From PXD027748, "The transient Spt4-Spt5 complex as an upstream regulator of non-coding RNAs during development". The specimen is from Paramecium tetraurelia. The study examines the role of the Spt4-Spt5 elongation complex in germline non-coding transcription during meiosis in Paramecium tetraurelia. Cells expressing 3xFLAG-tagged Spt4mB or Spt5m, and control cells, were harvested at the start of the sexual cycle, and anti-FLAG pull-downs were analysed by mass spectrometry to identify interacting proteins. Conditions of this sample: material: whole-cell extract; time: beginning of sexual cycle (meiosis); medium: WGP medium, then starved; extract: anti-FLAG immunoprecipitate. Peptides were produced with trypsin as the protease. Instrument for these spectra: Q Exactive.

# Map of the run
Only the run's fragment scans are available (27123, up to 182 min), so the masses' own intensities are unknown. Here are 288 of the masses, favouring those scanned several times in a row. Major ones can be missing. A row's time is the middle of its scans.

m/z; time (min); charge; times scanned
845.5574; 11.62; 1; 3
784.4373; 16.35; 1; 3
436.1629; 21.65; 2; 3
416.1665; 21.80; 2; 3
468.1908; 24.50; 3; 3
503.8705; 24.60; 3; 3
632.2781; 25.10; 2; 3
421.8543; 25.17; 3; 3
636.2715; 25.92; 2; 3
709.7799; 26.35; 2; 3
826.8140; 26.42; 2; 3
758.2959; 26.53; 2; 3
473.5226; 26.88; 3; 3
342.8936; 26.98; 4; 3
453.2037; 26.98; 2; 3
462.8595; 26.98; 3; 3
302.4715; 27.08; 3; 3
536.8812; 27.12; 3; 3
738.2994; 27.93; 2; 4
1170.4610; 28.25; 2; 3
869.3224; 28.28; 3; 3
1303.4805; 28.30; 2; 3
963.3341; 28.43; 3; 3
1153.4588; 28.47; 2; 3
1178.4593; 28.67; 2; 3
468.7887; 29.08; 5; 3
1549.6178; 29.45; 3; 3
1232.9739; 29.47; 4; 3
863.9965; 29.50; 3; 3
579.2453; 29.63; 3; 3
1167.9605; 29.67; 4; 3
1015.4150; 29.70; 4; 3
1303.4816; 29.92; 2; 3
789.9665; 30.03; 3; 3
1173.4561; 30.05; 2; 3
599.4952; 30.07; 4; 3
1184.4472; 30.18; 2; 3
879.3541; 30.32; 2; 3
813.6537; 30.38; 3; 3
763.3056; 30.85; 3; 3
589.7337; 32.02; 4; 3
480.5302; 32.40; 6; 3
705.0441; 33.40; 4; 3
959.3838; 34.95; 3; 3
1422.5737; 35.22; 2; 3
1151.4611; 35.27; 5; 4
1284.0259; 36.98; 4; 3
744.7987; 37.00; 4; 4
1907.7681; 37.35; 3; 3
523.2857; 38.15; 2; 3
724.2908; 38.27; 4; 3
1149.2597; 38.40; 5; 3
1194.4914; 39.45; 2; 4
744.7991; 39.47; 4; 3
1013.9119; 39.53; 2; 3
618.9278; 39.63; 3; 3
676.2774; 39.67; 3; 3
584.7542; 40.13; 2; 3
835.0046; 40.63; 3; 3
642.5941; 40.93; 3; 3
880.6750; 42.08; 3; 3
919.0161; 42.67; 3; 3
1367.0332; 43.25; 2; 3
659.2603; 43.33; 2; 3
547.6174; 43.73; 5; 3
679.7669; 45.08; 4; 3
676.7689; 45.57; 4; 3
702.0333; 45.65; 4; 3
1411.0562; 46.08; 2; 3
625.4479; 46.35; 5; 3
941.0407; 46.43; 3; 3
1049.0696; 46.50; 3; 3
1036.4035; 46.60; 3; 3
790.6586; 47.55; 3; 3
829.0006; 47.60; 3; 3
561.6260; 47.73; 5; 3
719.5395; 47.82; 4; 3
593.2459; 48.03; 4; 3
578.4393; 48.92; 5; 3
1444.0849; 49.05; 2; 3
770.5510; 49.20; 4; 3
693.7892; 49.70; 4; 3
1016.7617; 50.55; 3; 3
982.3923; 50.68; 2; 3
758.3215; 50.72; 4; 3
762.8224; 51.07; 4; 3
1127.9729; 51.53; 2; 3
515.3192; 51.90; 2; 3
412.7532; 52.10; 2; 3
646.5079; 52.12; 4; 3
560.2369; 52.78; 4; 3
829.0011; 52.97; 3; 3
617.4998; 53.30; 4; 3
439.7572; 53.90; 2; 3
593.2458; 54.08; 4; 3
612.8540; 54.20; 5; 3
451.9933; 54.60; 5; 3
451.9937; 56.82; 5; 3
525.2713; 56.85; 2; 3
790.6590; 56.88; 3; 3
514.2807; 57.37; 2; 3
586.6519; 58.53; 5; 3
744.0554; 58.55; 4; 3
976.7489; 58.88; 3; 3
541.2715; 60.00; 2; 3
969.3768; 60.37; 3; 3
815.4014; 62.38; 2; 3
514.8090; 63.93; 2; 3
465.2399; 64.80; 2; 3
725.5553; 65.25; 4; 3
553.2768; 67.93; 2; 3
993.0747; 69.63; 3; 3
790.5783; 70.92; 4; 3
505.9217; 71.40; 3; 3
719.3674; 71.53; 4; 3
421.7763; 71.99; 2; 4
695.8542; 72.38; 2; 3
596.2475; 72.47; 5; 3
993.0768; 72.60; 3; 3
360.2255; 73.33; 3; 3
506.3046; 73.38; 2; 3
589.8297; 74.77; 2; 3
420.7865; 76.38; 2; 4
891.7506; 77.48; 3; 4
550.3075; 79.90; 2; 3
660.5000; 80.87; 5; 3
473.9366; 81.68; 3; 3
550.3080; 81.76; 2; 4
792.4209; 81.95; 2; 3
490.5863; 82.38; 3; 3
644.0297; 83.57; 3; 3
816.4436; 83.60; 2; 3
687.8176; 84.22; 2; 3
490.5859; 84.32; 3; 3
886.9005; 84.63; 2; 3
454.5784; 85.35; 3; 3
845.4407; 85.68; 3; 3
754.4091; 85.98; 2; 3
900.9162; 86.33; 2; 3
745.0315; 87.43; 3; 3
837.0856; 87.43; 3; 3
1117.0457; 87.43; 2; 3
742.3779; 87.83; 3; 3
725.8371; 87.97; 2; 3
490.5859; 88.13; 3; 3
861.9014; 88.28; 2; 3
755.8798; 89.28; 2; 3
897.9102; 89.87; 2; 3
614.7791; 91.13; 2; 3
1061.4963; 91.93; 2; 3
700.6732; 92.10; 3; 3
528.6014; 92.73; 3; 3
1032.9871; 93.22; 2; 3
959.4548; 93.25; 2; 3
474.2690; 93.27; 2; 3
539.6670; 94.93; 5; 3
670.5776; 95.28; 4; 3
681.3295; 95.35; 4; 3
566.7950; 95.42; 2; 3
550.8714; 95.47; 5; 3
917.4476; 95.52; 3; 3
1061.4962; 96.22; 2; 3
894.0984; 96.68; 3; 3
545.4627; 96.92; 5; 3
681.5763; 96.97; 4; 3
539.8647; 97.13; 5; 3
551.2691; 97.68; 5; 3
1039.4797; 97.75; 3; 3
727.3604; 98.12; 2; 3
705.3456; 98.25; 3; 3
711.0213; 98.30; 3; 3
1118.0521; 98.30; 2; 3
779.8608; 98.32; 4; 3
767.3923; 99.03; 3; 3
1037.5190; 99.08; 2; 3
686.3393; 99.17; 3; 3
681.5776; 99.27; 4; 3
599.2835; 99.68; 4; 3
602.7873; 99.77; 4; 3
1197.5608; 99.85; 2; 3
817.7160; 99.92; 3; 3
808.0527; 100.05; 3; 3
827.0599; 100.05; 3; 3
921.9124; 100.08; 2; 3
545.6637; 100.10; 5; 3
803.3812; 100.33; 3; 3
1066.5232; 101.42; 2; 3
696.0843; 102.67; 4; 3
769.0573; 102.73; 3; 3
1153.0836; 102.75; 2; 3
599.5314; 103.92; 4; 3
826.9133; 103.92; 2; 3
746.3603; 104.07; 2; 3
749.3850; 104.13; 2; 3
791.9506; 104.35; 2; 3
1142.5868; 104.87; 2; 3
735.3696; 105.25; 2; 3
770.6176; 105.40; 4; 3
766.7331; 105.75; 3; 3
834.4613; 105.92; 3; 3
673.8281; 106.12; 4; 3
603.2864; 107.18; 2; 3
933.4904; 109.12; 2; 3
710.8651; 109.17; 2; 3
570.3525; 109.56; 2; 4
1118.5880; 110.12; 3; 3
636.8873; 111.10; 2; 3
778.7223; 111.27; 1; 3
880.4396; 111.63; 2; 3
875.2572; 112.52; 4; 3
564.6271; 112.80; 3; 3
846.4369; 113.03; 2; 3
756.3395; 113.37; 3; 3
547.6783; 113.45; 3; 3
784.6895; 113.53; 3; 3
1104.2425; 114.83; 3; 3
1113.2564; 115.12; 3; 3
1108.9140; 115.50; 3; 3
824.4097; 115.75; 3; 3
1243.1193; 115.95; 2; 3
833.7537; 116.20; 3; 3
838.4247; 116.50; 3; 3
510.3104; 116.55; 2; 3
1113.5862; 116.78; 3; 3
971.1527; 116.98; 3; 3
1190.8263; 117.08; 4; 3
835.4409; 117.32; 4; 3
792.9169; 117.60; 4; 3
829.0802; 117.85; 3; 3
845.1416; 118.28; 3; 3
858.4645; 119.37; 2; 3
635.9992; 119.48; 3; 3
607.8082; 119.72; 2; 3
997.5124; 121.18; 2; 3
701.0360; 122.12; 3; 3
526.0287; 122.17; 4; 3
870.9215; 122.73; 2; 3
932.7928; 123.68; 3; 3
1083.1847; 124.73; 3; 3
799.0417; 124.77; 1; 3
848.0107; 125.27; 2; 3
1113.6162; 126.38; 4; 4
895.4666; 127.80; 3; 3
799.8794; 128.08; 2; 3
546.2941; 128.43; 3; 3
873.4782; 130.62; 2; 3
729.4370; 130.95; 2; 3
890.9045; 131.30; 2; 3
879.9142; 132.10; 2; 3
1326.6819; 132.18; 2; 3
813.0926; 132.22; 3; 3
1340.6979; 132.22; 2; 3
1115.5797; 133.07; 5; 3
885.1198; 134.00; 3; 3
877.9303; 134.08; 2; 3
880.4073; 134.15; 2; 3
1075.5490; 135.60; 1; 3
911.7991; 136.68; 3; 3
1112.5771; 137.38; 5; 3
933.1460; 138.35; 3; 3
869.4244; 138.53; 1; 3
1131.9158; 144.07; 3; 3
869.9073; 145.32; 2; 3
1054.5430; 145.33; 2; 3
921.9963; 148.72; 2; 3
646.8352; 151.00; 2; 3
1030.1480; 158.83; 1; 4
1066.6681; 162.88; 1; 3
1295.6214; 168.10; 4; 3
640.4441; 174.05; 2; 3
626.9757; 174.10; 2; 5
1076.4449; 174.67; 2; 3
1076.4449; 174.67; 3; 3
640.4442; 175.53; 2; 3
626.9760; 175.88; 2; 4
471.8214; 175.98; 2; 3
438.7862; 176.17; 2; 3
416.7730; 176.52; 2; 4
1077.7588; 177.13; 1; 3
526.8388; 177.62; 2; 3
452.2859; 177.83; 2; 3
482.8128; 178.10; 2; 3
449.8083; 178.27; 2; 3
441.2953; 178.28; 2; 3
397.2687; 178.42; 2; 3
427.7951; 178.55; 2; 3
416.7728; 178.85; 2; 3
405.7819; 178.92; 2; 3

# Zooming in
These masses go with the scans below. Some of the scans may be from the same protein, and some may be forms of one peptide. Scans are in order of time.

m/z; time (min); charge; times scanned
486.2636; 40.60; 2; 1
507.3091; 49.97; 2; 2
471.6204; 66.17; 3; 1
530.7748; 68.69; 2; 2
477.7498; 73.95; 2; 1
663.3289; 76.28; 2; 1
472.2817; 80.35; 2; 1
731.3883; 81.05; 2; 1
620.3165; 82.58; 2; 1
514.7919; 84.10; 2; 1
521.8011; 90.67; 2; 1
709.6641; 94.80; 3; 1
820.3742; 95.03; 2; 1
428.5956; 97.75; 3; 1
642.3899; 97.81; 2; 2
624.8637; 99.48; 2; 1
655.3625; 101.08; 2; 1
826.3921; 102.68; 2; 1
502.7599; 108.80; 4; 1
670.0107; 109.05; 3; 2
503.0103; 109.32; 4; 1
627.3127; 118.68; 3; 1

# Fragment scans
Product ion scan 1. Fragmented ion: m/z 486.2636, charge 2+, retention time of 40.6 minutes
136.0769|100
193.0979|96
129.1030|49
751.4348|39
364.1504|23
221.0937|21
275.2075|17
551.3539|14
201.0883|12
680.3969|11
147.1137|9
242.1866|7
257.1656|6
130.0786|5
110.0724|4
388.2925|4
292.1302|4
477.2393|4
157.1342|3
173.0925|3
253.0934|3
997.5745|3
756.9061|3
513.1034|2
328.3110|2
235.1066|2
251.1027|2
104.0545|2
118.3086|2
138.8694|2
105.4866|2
Possible sequences:
1. GYAEYLKK, probability 99%
Assignments: 136.0769 [imm Y], 193.0979 [a2], 129.1030 [y1-H2O], 751.4348 [y6], 364.1504 [int. YAE], 221.0937 [b2], 275.2075 [y2], 551.3539 [y4], 201.0883 [int. AE], 680.3969 [y5], 147.1137 [y1], 242.1866 [int. LK], 388.2925 [y3], 292.1302 [b3], 173.0925 [int. AE-CO], 235.1066 [int. YA]

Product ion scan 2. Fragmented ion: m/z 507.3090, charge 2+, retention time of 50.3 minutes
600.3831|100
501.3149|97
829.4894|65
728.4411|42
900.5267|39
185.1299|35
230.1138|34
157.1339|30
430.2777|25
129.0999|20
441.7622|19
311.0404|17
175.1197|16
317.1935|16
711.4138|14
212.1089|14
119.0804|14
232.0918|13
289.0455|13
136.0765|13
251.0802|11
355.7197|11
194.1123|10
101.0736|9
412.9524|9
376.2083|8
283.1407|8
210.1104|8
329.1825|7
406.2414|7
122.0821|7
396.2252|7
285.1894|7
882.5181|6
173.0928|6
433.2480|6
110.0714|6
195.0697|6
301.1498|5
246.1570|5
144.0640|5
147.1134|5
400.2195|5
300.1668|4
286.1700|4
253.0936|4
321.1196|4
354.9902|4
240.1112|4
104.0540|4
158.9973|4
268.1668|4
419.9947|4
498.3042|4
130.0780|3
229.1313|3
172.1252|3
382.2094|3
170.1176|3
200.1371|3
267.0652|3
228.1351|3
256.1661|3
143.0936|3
Possible sequences:
1. IATQVALAAR, probability 99%
Assignments: 600.3831 [y6], 501.3149 [y5], 829.4894 [y8], 728.4411 [y7], 900.5267 [y9], 185.1299 [b2], 230.1138 [int. TQ], 157.1339 [a2], 430.2777 [y4], 441.7622 [y9-H2O²⁺], 175.1197 [y1], 317.1935 [y3], 711.4138 [y7-NH3], 283.1407 [int. ATQ-H2O], 329.1825 [int. TQV], 406.2414 [y8-H2O²⁺], 396.2252 [b4-H2O], 882.5181 [y9-H2O], 173.0928 [int. AT], 301.1498 [int. ATQ], 246.1570 [y2], 400.2195 [int. ATQV], 300.1668 [y3-NH3], 268.1668 [b3-H2O], 498.3042 [parent-H2O²⁺], 229.1313 [y2-NH3], 228.1351 [int. QV], 256.1661 [int. ALA]

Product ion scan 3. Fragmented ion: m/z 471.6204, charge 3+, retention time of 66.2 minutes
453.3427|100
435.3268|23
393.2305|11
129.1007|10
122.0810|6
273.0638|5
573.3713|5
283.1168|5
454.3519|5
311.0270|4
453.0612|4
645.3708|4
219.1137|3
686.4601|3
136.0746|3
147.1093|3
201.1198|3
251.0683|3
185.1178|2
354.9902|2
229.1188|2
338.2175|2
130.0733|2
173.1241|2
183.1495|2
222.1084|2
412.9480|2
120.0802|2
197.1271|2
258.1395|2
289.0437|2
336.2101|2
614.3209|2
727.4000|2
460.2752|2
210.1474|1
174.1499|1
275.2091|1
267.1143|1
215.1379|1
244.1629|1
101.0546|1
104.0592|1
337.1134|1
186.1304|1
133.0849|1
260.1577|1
Possible sequences:
1. VKEADALLANLKK, probability 75%
Assignments: 573.3713 [y5], 686.4601 [y6], 614.3209 [b6], 727.4000 [b7], 275.2091 [y2]

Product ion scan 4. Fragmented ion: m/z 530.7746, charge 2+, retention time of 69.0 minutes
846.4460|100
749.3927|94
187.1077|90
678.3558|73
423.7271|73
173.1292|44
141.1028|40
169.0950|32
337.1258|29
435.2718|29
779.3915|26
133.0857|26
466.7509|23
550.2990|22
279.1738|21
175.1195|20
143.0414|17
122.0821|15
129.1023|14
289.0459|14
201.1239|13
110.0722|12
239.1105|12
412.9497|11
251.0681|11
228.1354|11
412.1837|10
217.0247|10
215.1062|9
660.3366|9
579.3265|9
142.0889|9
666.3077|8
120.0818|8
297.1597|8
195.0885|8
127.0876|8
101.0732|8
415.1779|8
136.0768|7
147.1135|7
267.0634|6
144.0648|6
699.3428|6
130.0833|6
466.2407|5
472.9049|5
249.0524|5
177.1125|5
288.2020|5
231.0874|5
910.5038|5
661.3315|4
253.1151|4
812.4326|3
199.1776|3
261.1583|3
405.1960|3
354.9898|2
Possible sequences:
1. DVPAQDFIR, probability 99%
Assignments: 846.4460 [y7], 749.3927 [y6], 187.1077 [a2], 678.3558 [y5], 423.7271 [y7²⁺], 435.2718 [y3], 550.2990 [y4], 175.1195 [y1], 412.1837 [int. PAQD], 215.1062 [b2], 120.0818 [imm F], 288.2020 [y2], 661.3315 [y5-NH3], 261.1583 [int. FI]

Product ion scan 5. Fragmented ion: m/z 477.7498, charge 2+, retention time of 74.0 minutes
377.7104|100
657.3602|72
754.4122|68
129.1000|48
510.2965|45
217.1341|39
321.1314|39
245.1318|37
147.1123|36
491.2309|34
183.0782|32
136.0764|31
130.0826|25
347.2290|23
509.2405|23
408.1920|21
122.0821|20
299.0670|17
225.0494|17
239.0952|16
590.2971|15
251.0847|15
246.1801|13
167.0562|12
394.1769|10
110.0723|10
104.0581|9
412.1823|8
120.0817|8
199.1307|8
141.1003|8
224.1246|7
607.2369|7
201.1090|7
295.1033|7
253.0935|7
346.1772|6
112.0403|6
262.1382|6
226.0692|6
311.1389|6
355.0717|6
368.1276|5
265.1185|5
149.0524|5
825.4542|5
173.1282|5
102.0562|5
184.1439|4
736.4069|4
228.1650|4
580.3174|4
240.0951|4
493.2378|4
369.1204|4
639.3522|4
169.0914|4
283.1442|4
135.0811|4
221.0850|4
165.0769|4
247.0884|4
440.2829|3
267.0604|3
Possible sequences:
1. [Acetyl]-SAPFYTVK, probability 99%
Assignments: 377.7104 [y6²⁺], 657.3602 [y5], 754.4122 [y6], 510.2965 [y4], 147.1123 [y1], 183.0782 [b2-H2O], 136.0764 [imm Y], 347.2290 [y3], 509.2405 [int. PFYT], 408.1920 [int. PFY], 246.1801 [y2], 120.0817 [imm F], 311.1389 [int. FY], 265.1185 [int. YT], 825.4542 [y7], 102.0562 [a1], 736.4069 [y6-H2O], 639.3522 [y5-H2O], 283.1442 [int. FY-CO]

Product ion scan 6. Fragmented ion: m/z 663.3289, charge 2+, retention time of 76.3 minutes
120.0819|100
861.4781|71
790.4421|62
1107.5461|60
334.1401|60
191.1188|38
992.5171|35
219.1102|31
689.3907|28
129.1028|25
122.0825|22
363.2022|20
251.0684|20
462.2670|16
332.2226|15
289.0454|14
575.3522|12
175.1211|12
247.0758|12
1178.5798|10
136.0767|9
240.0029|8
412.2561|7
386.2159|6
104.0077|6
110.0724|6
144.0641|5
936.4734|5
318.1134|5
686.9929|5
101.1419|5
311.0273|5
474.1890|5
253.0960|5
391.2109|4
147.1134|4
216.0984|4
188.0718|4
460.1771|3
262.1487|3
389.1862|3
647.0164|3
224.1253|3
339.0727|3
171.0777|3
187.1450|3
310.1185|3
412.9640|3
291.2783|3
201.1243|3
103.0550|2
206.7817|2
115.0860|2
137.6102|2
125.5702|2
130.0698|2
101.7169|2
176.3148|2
Possible sequences:
1. FADMATNLVTSR, probability 99%
Assignments: 120.0819 [imm F], 861.4781 [y8], 790.4421 [y7], 1107.5461 [y10], 334.1401 [b3], 191.1188 [a2], 992.5171 [y9], 219.1102 [b2], 689.3907 [y6], 363.2022 [y3], 462.2670 [y4], 575.3522 [y5], 175.1211 [y1], 247.0758 [int. DM], 1178.5798 [y11], 318.1134 [int. ADM], 216.0984 [int. TN], 262.1487 [y2], 201.1243 [int. VT]

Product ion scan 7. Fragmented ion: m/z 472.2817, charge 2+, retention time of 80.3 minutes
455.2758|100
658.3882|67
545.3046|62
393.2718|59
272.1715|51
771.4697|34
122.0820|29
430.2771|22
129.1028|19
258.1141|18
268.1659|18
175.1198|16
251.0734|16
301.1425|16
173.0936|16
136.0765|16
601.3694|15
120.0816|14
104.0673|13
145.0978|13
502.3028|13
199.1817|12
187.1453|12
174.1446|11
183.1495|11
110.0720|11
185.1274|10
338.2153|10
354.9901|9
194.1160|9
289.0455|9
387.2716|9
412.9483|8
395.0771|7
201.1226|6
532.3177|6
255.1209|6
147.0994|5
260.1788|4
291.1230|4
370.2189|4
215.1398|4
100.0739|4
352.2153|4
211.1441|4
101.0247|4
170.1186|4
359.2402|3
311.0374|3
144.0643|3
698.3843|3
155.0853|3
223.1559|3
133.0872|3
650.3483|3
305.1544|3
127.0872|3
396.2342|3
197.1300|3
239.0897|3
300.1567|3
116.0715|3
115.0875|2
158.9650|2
Possible sequences:
1. ATIIDALAR, probability 99%
Assignments: 658.3882 [y6], 545.3046 [y5], 771.4697 [y7], 430.2771 [y4], 268.1659 [b3-H2O], 175.1198 [y1], 173.0936 [b2], 145.0978 [a2], 359.2402 [y3], 300.1567 [int. IDA]

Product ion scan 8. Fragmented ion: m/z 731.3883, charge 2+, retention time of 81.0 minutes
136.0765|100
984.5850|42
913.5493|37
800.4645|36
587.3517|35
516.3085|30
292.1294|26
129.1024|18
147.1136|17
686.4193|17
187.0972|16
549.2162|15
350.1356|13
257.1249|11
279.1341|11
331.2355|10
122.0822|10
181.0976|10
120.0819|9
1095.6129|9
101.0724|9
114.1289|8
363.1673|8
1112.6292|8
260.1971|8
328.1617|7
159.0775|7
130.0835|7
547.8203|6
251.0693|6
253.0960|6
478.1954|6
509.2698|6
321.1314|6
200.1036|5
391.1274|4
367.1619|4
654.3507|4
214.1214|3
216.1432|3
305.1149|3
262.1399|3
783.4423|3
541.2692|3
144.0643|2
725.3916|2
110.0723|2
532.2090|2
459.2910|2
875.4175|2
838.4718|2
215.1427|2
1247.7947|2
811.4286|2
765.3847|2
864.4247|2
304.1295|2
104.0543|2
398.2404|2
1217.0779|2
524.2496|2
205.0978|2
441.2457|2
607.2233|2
Possible sequences:
1. DAYQALNVAGQAIK, probability 99%
Assignments: 136.0765 [imm Y], 984.5850 [y10], 913.5493 [y9], 800.4645 [y8], 587.3517 [y6], 516.3085 [y5], 292.1294 [int. YQ], 129.1024 [y1-H2O], 147.1136 [y1], 686.4193 [y7], 350.1356 [b3], 257.1249 [int. AGQ], 331.2355 [y3], 1095.6129 [y11-NH3], 101.0724 [imm Q], 363.1673 [int. AYQ], 1112.6292 [y11], 260.1971 [y2], 328.1617 [int. AGQA], 159.0775 [a2], 478.1954 [b4], 200.1036 [int. QA], 783.4423 [y8-NH3], 532.2090 [b5-NH3], 459.2910 [y4], 875.4175 [b8], 398.2404 [int. ALNV]

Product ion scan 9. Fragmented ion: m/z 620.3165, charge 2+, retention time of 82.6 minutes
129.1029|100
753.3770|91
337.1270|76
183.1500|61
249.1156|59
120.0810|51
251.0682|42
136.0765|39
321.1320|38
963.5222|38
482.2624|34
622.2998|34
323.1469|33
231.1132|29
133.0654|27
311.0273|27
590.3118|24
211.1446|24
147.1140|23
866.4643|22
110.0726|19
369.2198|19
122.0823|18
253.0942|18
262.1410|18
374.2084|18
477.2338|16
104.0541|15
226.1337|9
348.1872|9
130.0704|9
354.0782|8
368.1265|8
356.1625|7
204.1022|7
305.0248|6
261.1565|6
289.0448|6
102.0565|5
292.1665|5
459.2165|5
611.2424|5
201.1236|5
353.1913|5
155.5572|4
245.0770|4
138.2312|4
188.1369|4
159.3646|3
Possible sequences:
1. EFPIYLESNK, probability 99%
Assignments: 129.1029 [y1-H2O], 753.3770 [y6], 120.0810 [imm F], 136.0765 [imm Y], 963.5222 [y8], 482.2624 [y8²⁺], 590.3118 [y5], 147.1140 [y1], 866.4643 [y7], 374.2084 [int. PIY], 477.2338 [y4], 348.1872 [y3], 356.1625 [b3-H2O], 261.1565 [y2], 102.0565 [a1], 459.2165 [y4-H2O]

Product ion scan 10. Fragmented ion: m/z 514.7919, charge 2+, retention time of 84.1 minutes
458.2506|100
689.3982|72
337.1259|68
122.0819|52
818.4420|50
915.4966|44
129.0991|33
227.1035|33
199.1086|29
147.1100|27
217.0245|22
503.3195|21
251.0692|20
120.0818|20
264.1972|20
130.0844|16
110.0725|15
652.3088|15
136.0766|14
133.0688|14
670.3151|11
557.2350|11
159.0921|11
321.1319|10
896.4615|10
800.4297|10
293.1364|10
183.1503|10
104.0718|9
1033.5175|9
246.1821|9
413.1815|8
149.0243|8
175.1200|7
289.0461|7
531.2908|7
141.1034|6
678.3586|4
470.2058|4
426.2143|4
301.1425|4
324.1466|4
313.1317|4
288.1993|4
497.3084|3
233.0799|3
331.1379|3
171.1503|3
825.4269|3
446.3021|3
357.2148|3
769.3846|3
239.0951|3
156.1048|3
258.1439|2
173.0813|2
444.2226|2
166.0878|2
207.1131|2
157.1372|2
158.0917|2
Possible sequences:
1. IPEWGSIVK, probability 99%
Assignments: 458.2506 [y8²⁺], 689.3982 [y6], 818.4420 [y7], 915.4966 [y8], 227.1035 [int. PE], 199.1086 [int. PE-CO], 147.1100 [y1], 503.3195 [y5], 130.0844 [y1-NH3], 652.3088 [b6-H2O], 670.3151 [b6], 557.2350 [int. PEWGS], 159.0921 [imm W], 800.4297 [y7-H2O], 183.1503 [a2], 246.1821 [y2], 413.1815 [int. PEW], 470.2058 [int. PEWG], 313.1317 [int. WGS-H2O], 331.1379 [int. WGS], 446.3021 [y4], 357.2148 [int. GSIV], 258.1439 [int. GSI], 444.2226 [int. WGSI]

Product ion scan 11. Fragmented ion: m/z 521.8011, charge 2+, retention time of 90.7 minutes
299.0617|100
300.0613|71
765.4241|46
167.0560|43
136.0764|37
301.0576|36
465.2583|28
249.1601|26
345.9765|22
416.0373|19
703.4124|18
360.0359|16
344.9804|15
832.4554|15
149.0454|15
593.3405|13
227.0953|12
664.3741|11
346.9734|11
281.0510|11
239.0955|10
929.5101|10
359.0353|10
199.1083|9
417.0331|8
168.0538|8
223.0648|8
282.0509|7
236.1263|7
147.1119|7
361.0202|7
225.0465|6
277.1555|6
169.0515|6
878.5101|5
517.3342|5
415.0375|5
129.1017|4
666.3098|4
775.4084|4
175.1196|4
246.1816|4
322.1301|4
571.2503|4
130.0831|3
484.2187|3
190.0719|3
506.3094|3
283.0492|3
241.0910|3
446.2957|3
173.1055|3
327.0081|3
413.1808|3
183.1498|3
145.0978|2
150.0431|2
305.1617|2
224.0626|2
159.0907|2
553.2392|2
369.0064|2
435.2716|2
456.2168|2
Possible sequences:
1. IPEWASIVK, probability 90%
Assignments: 465.2583 [y8²⁺], 703.4124 [y6], 832.4554 [y7], 929.5101 [y8], 147.1119 [y1], 517.3342 [y5], 129.1017 [y1-H2O], 246.1816 [y2], 446.2957 [y4], 183.1498 [a2], 159.0907 [imm W]

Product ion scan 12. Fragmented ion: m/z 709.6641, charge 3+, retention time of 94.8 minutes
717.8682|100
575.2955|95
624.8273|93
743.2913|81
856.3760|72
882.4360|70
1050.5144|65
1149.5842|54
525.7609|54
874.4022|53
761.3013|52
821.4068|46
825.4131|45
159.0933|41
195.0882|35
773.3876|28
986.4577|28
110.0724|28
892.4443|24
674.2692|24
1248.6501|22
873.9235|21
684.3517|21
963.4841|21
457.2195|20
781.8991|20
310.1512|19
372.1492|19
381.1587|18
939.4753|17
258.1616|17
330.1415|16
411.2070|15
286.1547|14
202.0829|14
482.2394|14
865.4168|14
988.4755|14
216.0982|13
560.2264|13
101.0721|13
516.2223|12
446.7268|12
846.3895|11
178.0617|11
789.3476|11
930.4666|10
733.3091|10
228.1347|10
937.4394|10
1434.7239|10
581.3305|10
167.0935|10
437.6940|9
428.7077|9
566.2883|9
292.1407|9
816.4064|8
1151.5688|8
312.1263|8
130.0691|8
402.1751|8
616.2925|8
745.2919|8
Possible sequences:
1. GHWGVGNLTHMFGSVNDNGK, probability 35%
Assignments: 821.4068 [b8], 159.0933 [imm W], 195.0882 [b2], 110.0724 [imm H], 873.9235 [y17²⁺], 411.2070 [b8²⁺], 937.4394 [y9], 167.0935 [a2]

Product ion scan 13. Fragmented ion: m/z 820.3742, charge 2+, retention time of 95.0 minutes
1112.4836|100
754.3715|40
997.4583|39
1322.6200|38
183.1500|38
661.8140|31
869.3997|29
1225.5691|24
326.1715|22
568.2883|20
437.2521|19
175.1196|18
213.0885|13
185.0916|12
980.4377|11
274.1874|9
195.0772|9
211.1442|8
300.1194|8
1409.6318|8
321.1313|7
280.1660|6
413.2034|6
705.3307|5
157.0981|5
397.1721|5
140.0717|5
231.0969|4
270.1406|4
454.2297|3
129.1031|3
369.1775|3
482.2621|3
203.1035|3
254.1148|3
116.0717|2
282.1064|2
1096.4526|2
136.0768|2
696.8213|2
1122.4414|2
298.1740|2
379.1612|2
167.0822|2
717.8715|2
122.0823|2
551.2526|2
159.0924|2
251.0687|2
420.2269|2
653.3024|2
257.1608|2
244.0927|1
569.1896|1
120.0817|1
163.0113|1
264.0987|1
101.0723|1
Possible sequences:
1. ETSPIDQDWMYVR, probability 99%
Assignments: 1112.4836 [y8], 754.3715 [y5], 997.4583 [y7], 1322.6200 [y10], 183.1500 [int. PI-CO], 661.8140 [y10²⁺], 869.3997 [y6], 1225.5691 [y9], 326.1715 [int. PID], 568.2883 [y4], 437.2521 [y3], 175.1196 [y1], 213.0885 [b2-H2O], 185.0916 [int. SP], 980.4377 [y7-NH3], 274.1874 [y2], 211.1442 [int. PI], 300.1194 [b3-H2O], 280.1660 [int. SPI-H2O], 413.2034 [int. SPID], 705.3307 [y11²⁺], 157.0981 [int. SP-CO], 397.1721 [b4-H2O], 231.0969 [b2], 454.2297 [int. PIDQ], 203.1035 [a2], 136.0768 [imm Y], 696.8213 [y11-NH3²⁺], 298.1740 [int. SPI], 167.0822 [int. SP-H2O], 159.0924 [imm W], 420.2269 [y3-NH3], 653.3024 [y10-NH3²⁺], 257.1608 [y2-NH3], 244.0927 [int. DQ], 101.0723 [imm Q]

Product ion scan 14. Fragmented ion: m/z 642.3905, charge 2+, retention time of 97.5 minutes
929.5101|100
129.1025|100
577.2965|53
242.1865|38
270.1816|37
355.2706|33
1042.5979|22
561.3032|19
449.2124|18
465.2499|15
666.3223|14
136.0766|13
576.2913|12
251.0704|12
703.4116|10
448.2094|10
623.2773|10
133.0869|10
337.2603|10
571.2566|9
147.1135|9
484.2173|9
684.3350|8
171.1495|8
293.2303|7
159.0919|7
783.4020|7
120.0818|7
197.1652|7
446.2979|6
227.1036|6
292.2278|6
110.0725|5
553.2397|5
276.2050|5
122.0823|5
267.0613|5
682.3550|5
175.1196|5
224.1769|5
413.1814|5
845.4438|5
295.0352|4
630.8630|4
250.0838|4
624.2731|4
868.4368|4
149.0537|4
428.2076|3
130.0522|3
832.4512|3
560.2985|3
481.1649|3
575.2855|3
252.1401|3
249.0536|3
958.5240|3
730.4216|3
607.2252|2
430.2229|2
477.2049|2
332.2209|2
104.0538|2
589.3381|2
Relative to scan 11, this peptide measures about 241.18 Da heavier. Recurring here: scan 11's y1, y4, y6, y7, y8 and y8²⁺.
Possible sequences:
1. IKIPEWASIVK, probability 99%
Assignments: 929.5101 [y8], 129.1025 [y1-H2O], 242.1865 [b2], 355.2706 [b3], 1042.5979 [y9], 465.2499 [y8²⁺], 703.4116 [y6], 337.2603 [b3-H2O], 147.1135 [y1], 484.2173 [int. PEWA], 684.3350 [int. PEWASI], 159.0919 [imm W], 446.2979 [y4], 224.1769 [b2-H2O], 413.1814 [int. PEW], 832.4512 [y7]

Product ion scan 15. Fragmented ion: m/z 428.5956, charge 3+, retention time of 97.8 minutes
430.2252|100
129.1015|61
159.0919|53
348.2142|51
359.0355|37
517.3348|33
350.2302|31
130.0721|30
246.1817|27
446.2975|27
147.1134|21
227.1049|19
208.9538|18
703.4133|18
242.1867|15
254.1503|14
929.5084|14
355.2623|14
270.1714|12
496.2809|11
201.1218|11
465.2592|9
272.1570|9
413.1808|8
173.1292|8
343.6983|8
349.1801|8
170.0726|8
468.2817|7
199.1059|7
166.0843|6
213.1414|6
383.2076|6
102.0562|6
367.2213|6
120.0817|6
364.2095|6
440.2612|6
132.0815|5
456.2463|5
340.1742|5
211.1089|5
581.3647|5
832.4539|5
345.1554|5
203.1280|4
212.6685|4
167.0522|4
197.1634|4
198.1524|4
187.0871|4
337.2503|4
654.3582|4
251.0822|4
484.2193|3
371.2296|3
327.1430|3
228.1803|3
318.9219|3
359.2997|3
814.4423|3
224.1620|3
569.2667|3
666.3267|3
The same neutral mass as scan 14, at another charge and at about the same time. Shared peaks include scan 14's b2, y1, y4, y6, y7, y8 and y8²⁺.
Possible sequences:
1. IKIPEWASIVK, probability 99%
Assignments: 129.1015 [y1-H2O], 159.0919 [imm W], 517.3348 [y5], 246.1817 [y2], 446.2975 [y4], 147.1134 [y1], 703.4133 [y6], 242.1867 [b2], 929.5084 [y8], 465.2592 [y8²⁺], 413.1808 [int. PEW], 343.6983 [y6-NH3²⁺], 468.2817 [int. KIPE], 102.0562 [imm E], 581.3647 [b5], 832.4539 [y7], 345.1554 [int. WAS], 484.2193 [int. PEWA], 371.2296 [int. ASIV], 327.1430 [int. WAS-H2O], 814.4423 [y7-H2O]

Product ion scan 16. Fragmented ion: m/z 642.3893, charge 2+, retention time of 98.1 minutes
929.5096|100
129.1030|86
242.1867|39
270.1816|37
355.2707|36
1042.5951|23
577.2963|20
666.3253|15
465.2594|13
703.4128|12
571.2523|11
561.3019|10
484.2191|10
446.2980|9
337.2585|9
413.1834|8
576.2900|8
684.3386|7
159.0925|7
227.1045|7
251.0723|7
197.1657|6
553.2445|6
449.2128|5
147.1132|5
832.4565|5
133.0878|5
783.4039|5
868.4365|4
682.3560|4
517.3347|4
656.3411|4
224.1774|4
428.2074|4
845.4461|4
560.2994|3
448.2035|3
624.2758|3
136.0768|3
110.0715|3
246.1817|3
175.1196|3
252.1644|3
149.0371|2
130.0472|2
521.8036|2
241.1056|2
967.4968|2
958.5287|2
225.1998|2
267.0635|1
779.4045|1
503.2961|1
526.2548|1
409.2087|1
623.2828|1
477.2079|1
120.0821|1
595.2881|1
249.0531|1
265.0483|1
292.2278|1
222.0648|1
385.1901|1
The same neutral mass as scan 15, in a different charge state and at about the same time. Shared peaks include scan 15's y1, y2, y4, y5, y6, y7, y8 and y8²⁺.
Possible sequences:
1. IKIPEWASIVK, probability 99%
Assignments: 929.5096 [y8], 129.1030 [y1-H2O], 242.1867 [b2], 355.2707 [b3], 1042.5951 [y9], 465.2594 [y8²⁺], 703.4128 [y6], 571.2523 [int. PEWAS], 484.2191 [int. PEWA], 446.2980 [y4], 337.2585 [b3-H2O], 413.1834 [int. PEW], 684.3386 [int. PEWASI], 159.0925 [imm W], 227.1045 [int. PE], 147.1132 [y1], 832.4565 [y7], 517.3347 [y5], 224.1774 [b2-H2O], 246.1817 [y2], 521.8036 [y9²⁺]

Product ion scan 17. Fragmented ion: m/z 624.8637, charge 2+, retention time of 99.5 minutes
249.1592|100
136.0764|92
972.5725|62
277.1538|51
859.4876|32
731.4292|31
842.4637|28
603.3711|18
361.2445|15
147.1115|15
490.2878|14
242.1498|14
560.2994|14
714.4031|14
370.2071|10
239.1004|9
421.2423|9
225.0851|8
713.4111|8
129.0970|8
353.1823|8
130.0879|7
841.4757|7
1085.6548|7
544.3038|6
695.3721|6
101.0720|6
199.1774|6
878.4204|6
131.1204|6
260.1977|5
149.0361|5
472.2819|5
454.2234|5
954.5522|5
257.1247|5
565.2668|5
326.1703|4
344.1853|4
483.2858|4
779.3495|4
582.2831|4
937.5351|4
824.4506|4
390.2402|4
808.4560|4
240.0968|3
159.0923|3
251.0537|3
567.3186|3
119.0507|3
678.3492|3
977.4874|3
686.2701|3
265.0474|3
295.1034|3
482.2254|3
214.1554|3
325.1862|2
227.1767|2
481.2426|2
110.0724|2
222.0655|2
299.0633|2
Possible sequences:
1. YLLQQLETIK, probability 99%
Assignments: 249.1592 [a2], 136.0764 [imm Y], 972.5725 [y8], 277.1538 [b2], 859.4876 [y7], 731.4292 [y6], 842.4637 [y7-NH3], 603.3711 [y5], 361.2445 [y3], 147.1115 [y1], 490.2878 [y4], 242.1498 [int. LQ], 714.4031 [y6-NH3], 370.2071 [int. LQQ], 421.2423 [y7-H2O²⁺], 130.0879 [y1-NH3], 841.4757 [y7-H2O], 1085.6548 [y9], 101.0720 [imm Q], 260.1977 [y2], 257.1247 [int. QQ], 390.2402 [b3], 214.1554 [int. LQ-CO], 227.1767 [int. LL]

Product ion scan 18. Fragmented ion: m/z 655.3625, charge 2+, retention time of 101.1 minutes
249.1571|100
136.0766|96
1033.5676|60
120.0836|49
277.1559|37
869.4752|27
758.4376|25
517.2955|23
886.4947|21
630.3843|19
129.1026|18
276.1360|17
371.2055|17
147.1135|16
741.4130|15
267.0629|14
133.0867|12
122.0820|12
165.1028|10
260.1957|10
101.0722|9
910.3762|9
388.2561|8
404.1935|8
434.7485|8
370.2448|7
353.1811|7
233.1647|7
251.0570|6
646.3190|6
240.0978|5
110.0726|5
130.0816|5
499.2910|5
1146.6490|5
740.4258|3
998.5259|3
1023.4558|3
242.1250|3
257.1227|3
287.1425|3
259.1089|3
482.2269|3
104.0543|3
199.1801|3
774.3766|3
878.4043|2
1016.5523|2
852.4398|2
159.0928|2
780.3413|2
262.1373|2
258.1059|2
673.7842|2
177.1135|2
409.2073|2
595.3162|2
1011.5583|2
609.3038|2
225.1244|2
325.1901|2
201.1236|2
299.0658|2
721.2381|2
Possible sequences:
1. YLFQQLEQIK, probability 99%
Assignments: 249.1571 [a2], 136.0766 [imm Y], 1033.5676 [y8], 120.0836 [imm F], 277.1559 [b2], 869.4752 [y7-NH3], 758.4376 [y6], 517.2955 [y4], 886.4947 [y7], 630.3843 [y5], 129.1026 [y1-H2O], 276.1360 [int. FQ], 371.2055 [y6-NH3²⁺], 147.1135 [y1], 741.4130 [y6-NH3], 260.1957 [y2], 101.0722 [imm Q], 388.2561 [y3], 404.1935 [int. FQQ], 434.7485 [y7-H2O²⁺], 370.2448 [y3-H2O], 240.0978 [int. EQ-H2O], 499.2910 [y4-H2O], 1146.6490 [y9], 740.4258 [y6-H2O], 257.1227 [int. QQ], 1016.5523 [y8-NH3], 258.1059 [int. EQ]

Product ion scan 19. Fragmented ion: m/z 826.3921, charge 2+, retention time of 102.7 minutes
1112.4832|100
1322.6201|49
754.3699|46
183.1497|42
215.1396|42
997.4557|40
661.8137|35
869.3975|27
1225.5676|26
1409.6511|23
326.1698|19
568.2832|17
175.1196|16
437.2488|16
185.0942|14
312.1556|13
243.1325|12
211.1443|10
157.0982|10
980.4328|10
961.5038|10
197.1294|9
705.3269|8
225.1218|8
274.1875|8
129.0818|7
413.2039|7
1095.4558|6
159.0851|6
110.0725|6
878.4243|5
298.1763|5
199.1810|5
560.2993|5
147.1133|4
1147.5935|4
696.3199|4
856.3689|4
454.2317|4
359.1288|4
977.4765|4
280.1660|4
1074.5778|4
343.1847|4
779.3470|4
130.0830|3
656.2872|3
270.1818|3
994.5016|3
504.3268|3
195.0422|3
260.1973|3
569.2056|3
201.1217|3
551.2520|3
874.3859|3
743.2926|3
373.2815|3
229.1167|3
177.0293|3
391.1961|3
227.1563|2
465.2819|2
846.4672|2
Possible sequences:
1. EISPIDQDWMYVR, probability 99%
Assignments: 1112.4832 [y8], 1322.6201 [y10], 754.3699 [y5], 183.1497 [int. PI-CO], 215.1396 [a2], 997.4557 [y7], 661.8137 [y10²⁺], 869.3975 [y6], 1225.5676 [y9], 1409.6511 [y11], 326.1698 [int. PID], 175.1196 [y1], 437.2488 [y3], 312.1556 [b3-H2O], 243.1325 [b2], 211.1443 [int. PI], 980.4328 [y7-NH3], 705.3269 [y11²⁺], 225.1218 [b2-H2O], 274.1875 [y2], 413.2039 [int. SPID], 1095.4558 [y8-NH3], 298.1763 [int. ISP], 696.3199 [y11-H2O²⁺], 454.2317 [int. PIDQ], 280.1660 [int. ISP-H2O], 201.1217 [int. IS], 229.1167 [int. ID]

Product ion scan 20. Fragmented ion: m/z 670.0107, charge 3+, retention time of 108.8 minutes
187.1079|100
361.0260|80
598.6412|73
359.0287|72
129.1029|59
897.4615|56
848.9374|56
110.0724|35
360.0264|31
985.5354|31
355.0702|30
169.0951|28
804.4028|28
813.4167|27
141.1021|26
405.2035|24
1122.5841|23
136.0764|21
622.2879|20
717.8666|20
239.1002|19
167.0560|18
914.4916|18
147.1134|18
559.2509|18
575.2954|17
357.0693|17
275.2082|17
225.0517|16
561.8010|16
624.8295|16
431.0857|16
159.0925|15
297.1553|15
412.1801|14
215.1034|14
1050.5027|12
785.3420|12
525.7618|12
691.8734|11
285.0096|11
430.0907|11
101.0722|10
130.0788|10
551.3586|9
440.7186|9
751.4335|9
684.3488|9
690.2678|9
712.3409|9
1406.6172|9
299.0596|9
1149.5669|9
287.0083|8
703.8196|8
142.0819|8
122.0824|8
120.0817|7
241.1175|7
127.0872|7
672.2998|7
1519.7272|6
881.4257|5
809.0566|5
Possible sequences:
1. DVPAQDFIHAYAEYLKK, probability 99%
Assignments: 187.1079 [a2], 598.6412 [y15³⁺], 129.1029 [y1-H2O], 897.4615 [y15²⁺], 848.9374 [y14²⁺], 110.0724 [imm H], 985.5354 [y8], 804.4028 [y13-H2O²⁺], 813.4167 [y13²⁺], 1122.5841 [y9], 136.0764 [imm Y], 914.4916 [y7], 147.1134 [y1], 559.2509 [int. PAQDF], 275.2082 [y2], 561.8010 [y9²⁺], 297.1553 [int. PAQ], 412.1801 [int. PAQD], 215.1034 [b2], 691.8734 [y11²⁺], 101.0722 [imm Q], 551.3586 [y4], 751.4335 [y6], 120.0817 [imm F]

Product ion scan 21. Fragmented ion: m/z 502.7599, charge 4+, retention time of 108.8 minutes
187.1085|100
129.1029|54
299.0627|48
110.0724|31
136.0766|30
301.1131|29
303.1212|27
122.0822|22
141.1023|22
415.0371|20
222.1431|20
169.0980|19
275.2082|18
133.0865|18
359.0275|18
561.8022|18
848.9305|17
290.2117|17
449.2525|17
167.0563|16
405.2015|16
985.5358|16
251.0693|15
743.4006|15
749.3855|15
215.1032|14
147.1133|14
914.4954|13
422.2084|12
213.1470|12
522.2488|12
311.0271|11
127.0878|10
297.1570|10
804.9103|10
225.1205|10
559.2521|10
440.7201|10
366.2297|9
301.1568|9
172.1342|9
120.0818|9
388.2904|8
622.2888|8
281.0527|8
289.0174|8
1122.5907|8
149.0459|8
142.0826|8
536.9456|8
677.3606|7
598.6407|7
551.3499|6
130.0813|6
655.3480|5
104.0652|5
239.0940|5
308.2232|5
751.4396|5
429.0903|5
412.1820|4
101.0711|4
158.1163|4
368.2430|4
The same neutral mass as scan 20, in a different charge state and at about the same time. The peaks in common include that scan's y4, y6, y7, y8, y9, y9²⁺, y14²⁺ and y15³⁺.
Possible sequences:
1. DVPAQDFIHAYAEYLKK, probability 99%
Assignments: 187.1085 [a2], 129.1029 [y1-H2O], 110.0724 [imm H], 136.0766 [imm Y], 275.2082 [y2], 561.8022 [y9²⁺], 848.9305 [y14²⁺], 985.5358 [y8], 749.3855 [y12²⁺], 215.1032 [b2], 147.1133 [y1], 914.4954 [y7], 297.1570 [int. PAQ], 804.9103 [y13-NH3²⁺], 559.2521 [int. PAQDF], 120.0818 [imm F], 388.2904 [y3], 1122.5907 [y9], 598.6407 [y15³⁺], 551.3499 [y4], 751.4396 [y6], 412.1820 [int. PAQD], 101.0711 [imm Q]

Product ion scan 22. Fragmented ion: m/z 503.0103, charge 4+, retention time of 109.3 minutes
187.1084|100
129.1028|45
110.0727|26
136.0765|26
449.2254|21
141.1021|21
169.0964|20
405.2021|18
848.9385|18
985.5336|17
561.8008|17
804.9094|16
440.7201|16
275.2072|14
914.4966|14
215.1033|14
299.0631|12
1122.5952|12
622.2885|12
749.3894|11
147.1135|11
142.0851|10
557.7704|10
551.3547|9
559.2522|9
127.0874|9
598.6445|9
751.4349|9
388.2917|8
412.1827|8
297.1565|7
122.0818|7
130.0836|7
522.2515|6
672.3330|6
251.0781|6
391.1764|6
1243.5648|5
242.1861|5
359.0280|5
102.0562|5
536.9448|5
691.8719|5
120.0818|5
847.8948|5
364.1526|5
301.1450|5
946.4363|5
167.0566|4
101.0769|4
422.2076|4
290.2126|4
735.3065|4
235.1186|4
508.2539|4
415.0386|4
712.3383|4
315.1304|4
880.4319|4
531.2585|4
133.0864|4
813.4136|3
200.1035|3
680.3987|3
Possible sequences:
1. DVPAQDFIHAYAEYLKK selected as M+1, probability 99%
Assignments: 187.1084 [a2], 129.1028 [y1-H2O], 110.0727 [imm H], 136.0765 [imm Y], 141.1021 [int. PA-CO], 169.0964 [int. PA], 848.9385 [y14²⁺], 985.5336 [y8], 561.8008 [y9²⁺], 804.9094 [y13-NH3²⁺], 275.2072 [y2], 914.4966 [y7], 215.1033 [b2], 1122.5952 [y9], 749.3894 [y12²⁺], 147.1135 [y1], 551.3547 [y4], 559.2522 [int. PAQDF], 598.6445 [y15³⁺], 751.4349 [y6], 388.2917 [y3], 412.1827 [int. PAQD], 297.1565 [int. PAQ], 672.3330 [int. PAQDFI], 242.1861 [int. LK], 102.0562 [imm E], 691.8719 [y11²⁺], 120.0818 [imm F], 364.1526 [int. YAE], 315.1304 [int. AQD], 813.4136 [y13²⁺], 200.1035 [int. AQ], 680.3987 [y5]

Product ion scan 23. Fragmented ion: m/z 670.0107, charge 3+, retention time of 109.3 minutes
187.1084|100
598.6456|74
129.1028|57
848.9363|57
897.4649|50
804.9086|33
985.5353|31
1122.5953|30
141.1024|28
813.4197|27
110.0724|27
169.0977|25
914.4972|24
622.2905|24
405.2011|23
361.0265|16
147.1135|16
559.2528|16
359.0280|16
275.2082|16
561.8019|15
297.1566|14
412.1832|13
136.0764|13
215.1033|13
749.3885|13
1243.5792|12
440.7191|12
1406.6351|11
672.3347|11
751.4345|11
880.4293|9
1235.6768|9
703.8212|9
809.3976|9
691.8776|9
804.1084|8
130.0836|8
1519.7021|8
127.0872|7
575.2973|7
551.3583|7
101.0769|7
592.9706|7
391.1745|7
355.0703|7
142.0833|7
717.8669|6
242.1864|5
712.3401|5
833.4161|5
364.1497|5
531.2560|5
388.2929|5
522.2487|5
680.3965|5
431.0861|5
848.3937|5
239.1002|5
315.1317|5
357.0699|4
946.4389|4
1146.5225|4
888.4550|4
The same precursor as scan 20. Shared peaks include scan 20's y8, y9, y9²⁺, y11²⁺, y13²⁺, y14²⁺, y15²⁺ and y15³⁺.
Possible sequences:
1. DVPAQDFIHAYAEYLKK, probability 99%
Assignments: 187.1084 [a2], 598.6456 [y15³⁺], 129.1028 [y1-H2O], 848.9363 [y14²⁺], 897.4649 [y15²⁺], 804.9086 [y13-NH3²⁺], 985.5353 [y8], 1122.5953 [y9], 141.1024 [int. PA-CO], 813.4197 [y13²⁺], 110.0724 [imm H], 169.0977 [int. PA], 914.4972 [y7], 147.1135 [y1], 559.2528 [int. PAQDF], 275.2082 [y2], 561.8019 [y9²⁺], 297.1566 [int. PAQ], 412.1832 [int. PAQD], 136.0764 [imm Y], 215.1033 [b2], 749.3885 [y12²⁺], 672.3347 [int. PAQDFI], 751.4345 [y6], 1235.6768 [y10], 691.8776 [y11²⁺], 551.3583 [y4], 242.1864 [int. LK], 364.1497 [int. YAE], 388.2929 [y3], 680.3965 [y5], 315.1317 [int. AQD], 888.4550 [y15-H2O²⁺]

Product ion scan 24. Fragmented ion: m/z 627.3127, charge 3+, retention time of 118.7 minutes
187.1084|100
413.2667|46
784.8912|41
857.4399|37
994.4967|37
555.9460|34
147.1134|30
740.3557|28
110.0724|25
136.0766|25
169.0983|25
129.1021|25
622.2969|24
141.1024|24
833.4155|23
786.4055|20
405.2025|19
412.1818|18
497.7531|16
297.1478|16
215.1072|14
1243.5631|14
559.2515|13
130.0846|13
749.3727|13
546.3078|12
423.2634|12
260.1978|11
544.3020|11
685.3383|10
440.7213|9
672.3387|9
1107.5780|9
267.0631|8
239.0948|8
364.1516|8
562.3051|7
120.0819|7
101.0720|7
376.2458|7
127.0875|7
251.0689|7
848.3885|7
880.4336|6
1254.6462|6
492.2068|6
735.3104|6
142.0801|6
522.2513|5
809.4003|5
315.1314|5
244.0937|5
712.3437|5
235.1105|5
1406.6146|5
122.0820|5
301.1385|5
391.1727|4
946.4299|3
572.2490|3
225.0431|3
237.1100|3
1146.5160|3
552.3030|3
Relative to scan 20, the neutral mass is about 128.09 Da lighter. Shared peaks include that scan's y1. Shifted by that mass, divided by the ion's charge: that scan's y4 to 423.2634 (y3 here), y7 to 786.4055 (y6 here), y8 to 857.4399 (y7 here), y9 to 994.4967 (y8 here), y9²⁺ to 497.7531 (y8²⁺ here).
Possible sequences:
1. DVPAQDFIHAYAEYLK, probability 99%
Assignments: 187.1084 [a2], 784.8912 [y13²⁺], 857.4399 [y7], 994.4967 [y8], 555.9460 [y14³⁺], 147.1134 [y1], 740.3557 [y12-H2O²⁺], 110.0724 [imm H], 136.0766 [imm Y], 169.0983 [int. PA], 129.1021 [y1-H2O], 141.1024 [int. PA-CO], 833.4155 [y14²⁺], 786.4055 [y6], 412.1818 [int. PAQD], 497.7531 [y8²⁺], 559.2515 [int. PAQDF], 130.0846 [y1-NH3], 749.3727 [y12²⁺], 423.2634 [y3], 260.1978 [y2], 685.3383 [y11²⁺], 672.3387 [int. PAQDFI], 1107.5780 [y9], 364.1516 [int. YAE], 120.0819 [imm F], 101.0720 [imm Q], 1254.6462 [y10], 315.1314 [int. AQD], 244.0937 [int. QD], 552.3030 [y4]

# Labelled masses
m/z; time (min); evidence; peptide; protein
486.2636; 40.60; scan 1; GYAEYLKK; 40S ribosomal protein S19 (A0CH22)
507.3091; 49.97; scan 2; IATQVALAAR; 40S ribosomal protein S19 (A0CH22)
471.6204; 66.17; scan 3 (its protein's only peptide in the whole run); VKEADALLANLKK (uncertain); Clustered mitochondria protein homolog (A0BBJ5), if the peptide is right (rests on one peptide)
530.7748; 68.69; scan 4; DVPAQDFIR; 40S ribosomal protein S19 (A0CH22)
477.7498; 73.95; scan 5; [Acetyl]-SAPFYTVK; 40S ribosomal protein S19 (A0CH22)
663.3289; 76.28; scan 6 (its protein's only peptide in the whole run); FADMATNLVTSR; Isobutyryl-CoA dehydrogenase, mitochondrial (A0DU13) (rests on one peptide)
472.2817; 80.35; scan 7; ATIIDALAR; Importin N-terminal domain-containing protein (A0CYK0)
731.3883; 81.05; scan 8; DAYQALNVAGQAIK; Alanine dehydrogenase/pyridine nucleotide transhydrogenase N-terminal domain-containing protein (A0E1D5)
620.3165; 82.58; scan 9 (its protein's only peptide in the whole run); EFPIYLESNK; Citrate synthase (A0BZN0) (rests on one peptide)
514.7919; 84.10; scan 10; IPEWGSIVK; a variant or close relative of 40S ribosomal protein S19 (A0CH22)
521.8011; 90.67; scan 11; IPEWASIVK; 40S ribosomal protein S19 (A0CH22)
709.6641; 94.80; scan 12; GHWGVGNLTHMFGSVNDNGK (only a guess); 40S ribosomal protein S19 (A0CH22), if the peptide is right
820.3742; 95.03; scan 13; ETSPIDQDWMYVR; 40S ribosomal protein S19 (A0CH22)
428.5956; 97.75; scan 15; IKIPEWASIVK; 40S ribosomal protein S19 (A0CH22)
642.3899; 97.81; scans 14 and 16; IKIPEWASIVK; 40S ribosomal protein S19 (A0CH22)
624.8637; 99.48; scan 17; YLLQQLETIK; 40S ribosomal protein S19 (A0CH22)
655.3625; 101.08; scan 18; YLFQQLEQIK; a variant or close relative of 40S ribosomal protein S19 (A0CH22)
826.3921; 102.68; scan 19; EISPIDQDWMYVR; a variant or close relative of 40S ribosomal protein S19 (A0CH22)
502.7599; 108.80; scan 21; DVPAQDFIHAYAEYLKK; a variant or close relative of 40S ribosomal protein S19 (A0CH22)
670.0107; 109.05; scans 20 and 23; DVPAQDFIHAYAEYLKK; a variant or close relative of 40S ribosomal protein S19 (A0CH22)
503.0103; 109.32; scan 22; DVPAQDFIHAYAEYLKK selected as M+1; a variant or close relative of 40S ribosomal protein S19 (A0CH22)
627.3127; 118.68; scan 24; DVPAQDFIHAYAEYLK; a variant or close relative of 40S ribosomal protein S19 (A0CH22)

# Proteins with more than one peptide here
- Scans 1, 2, 4, 5, 10, 11, 13, 14, 15, 16, 17, 18, 19, 20, 21, 22, 23 and 24: 13 peptides of 40S ribosomal protein S19 (GSPATT00007529001, A0CH22) or of its close relatives. Scan 12 may belong here too.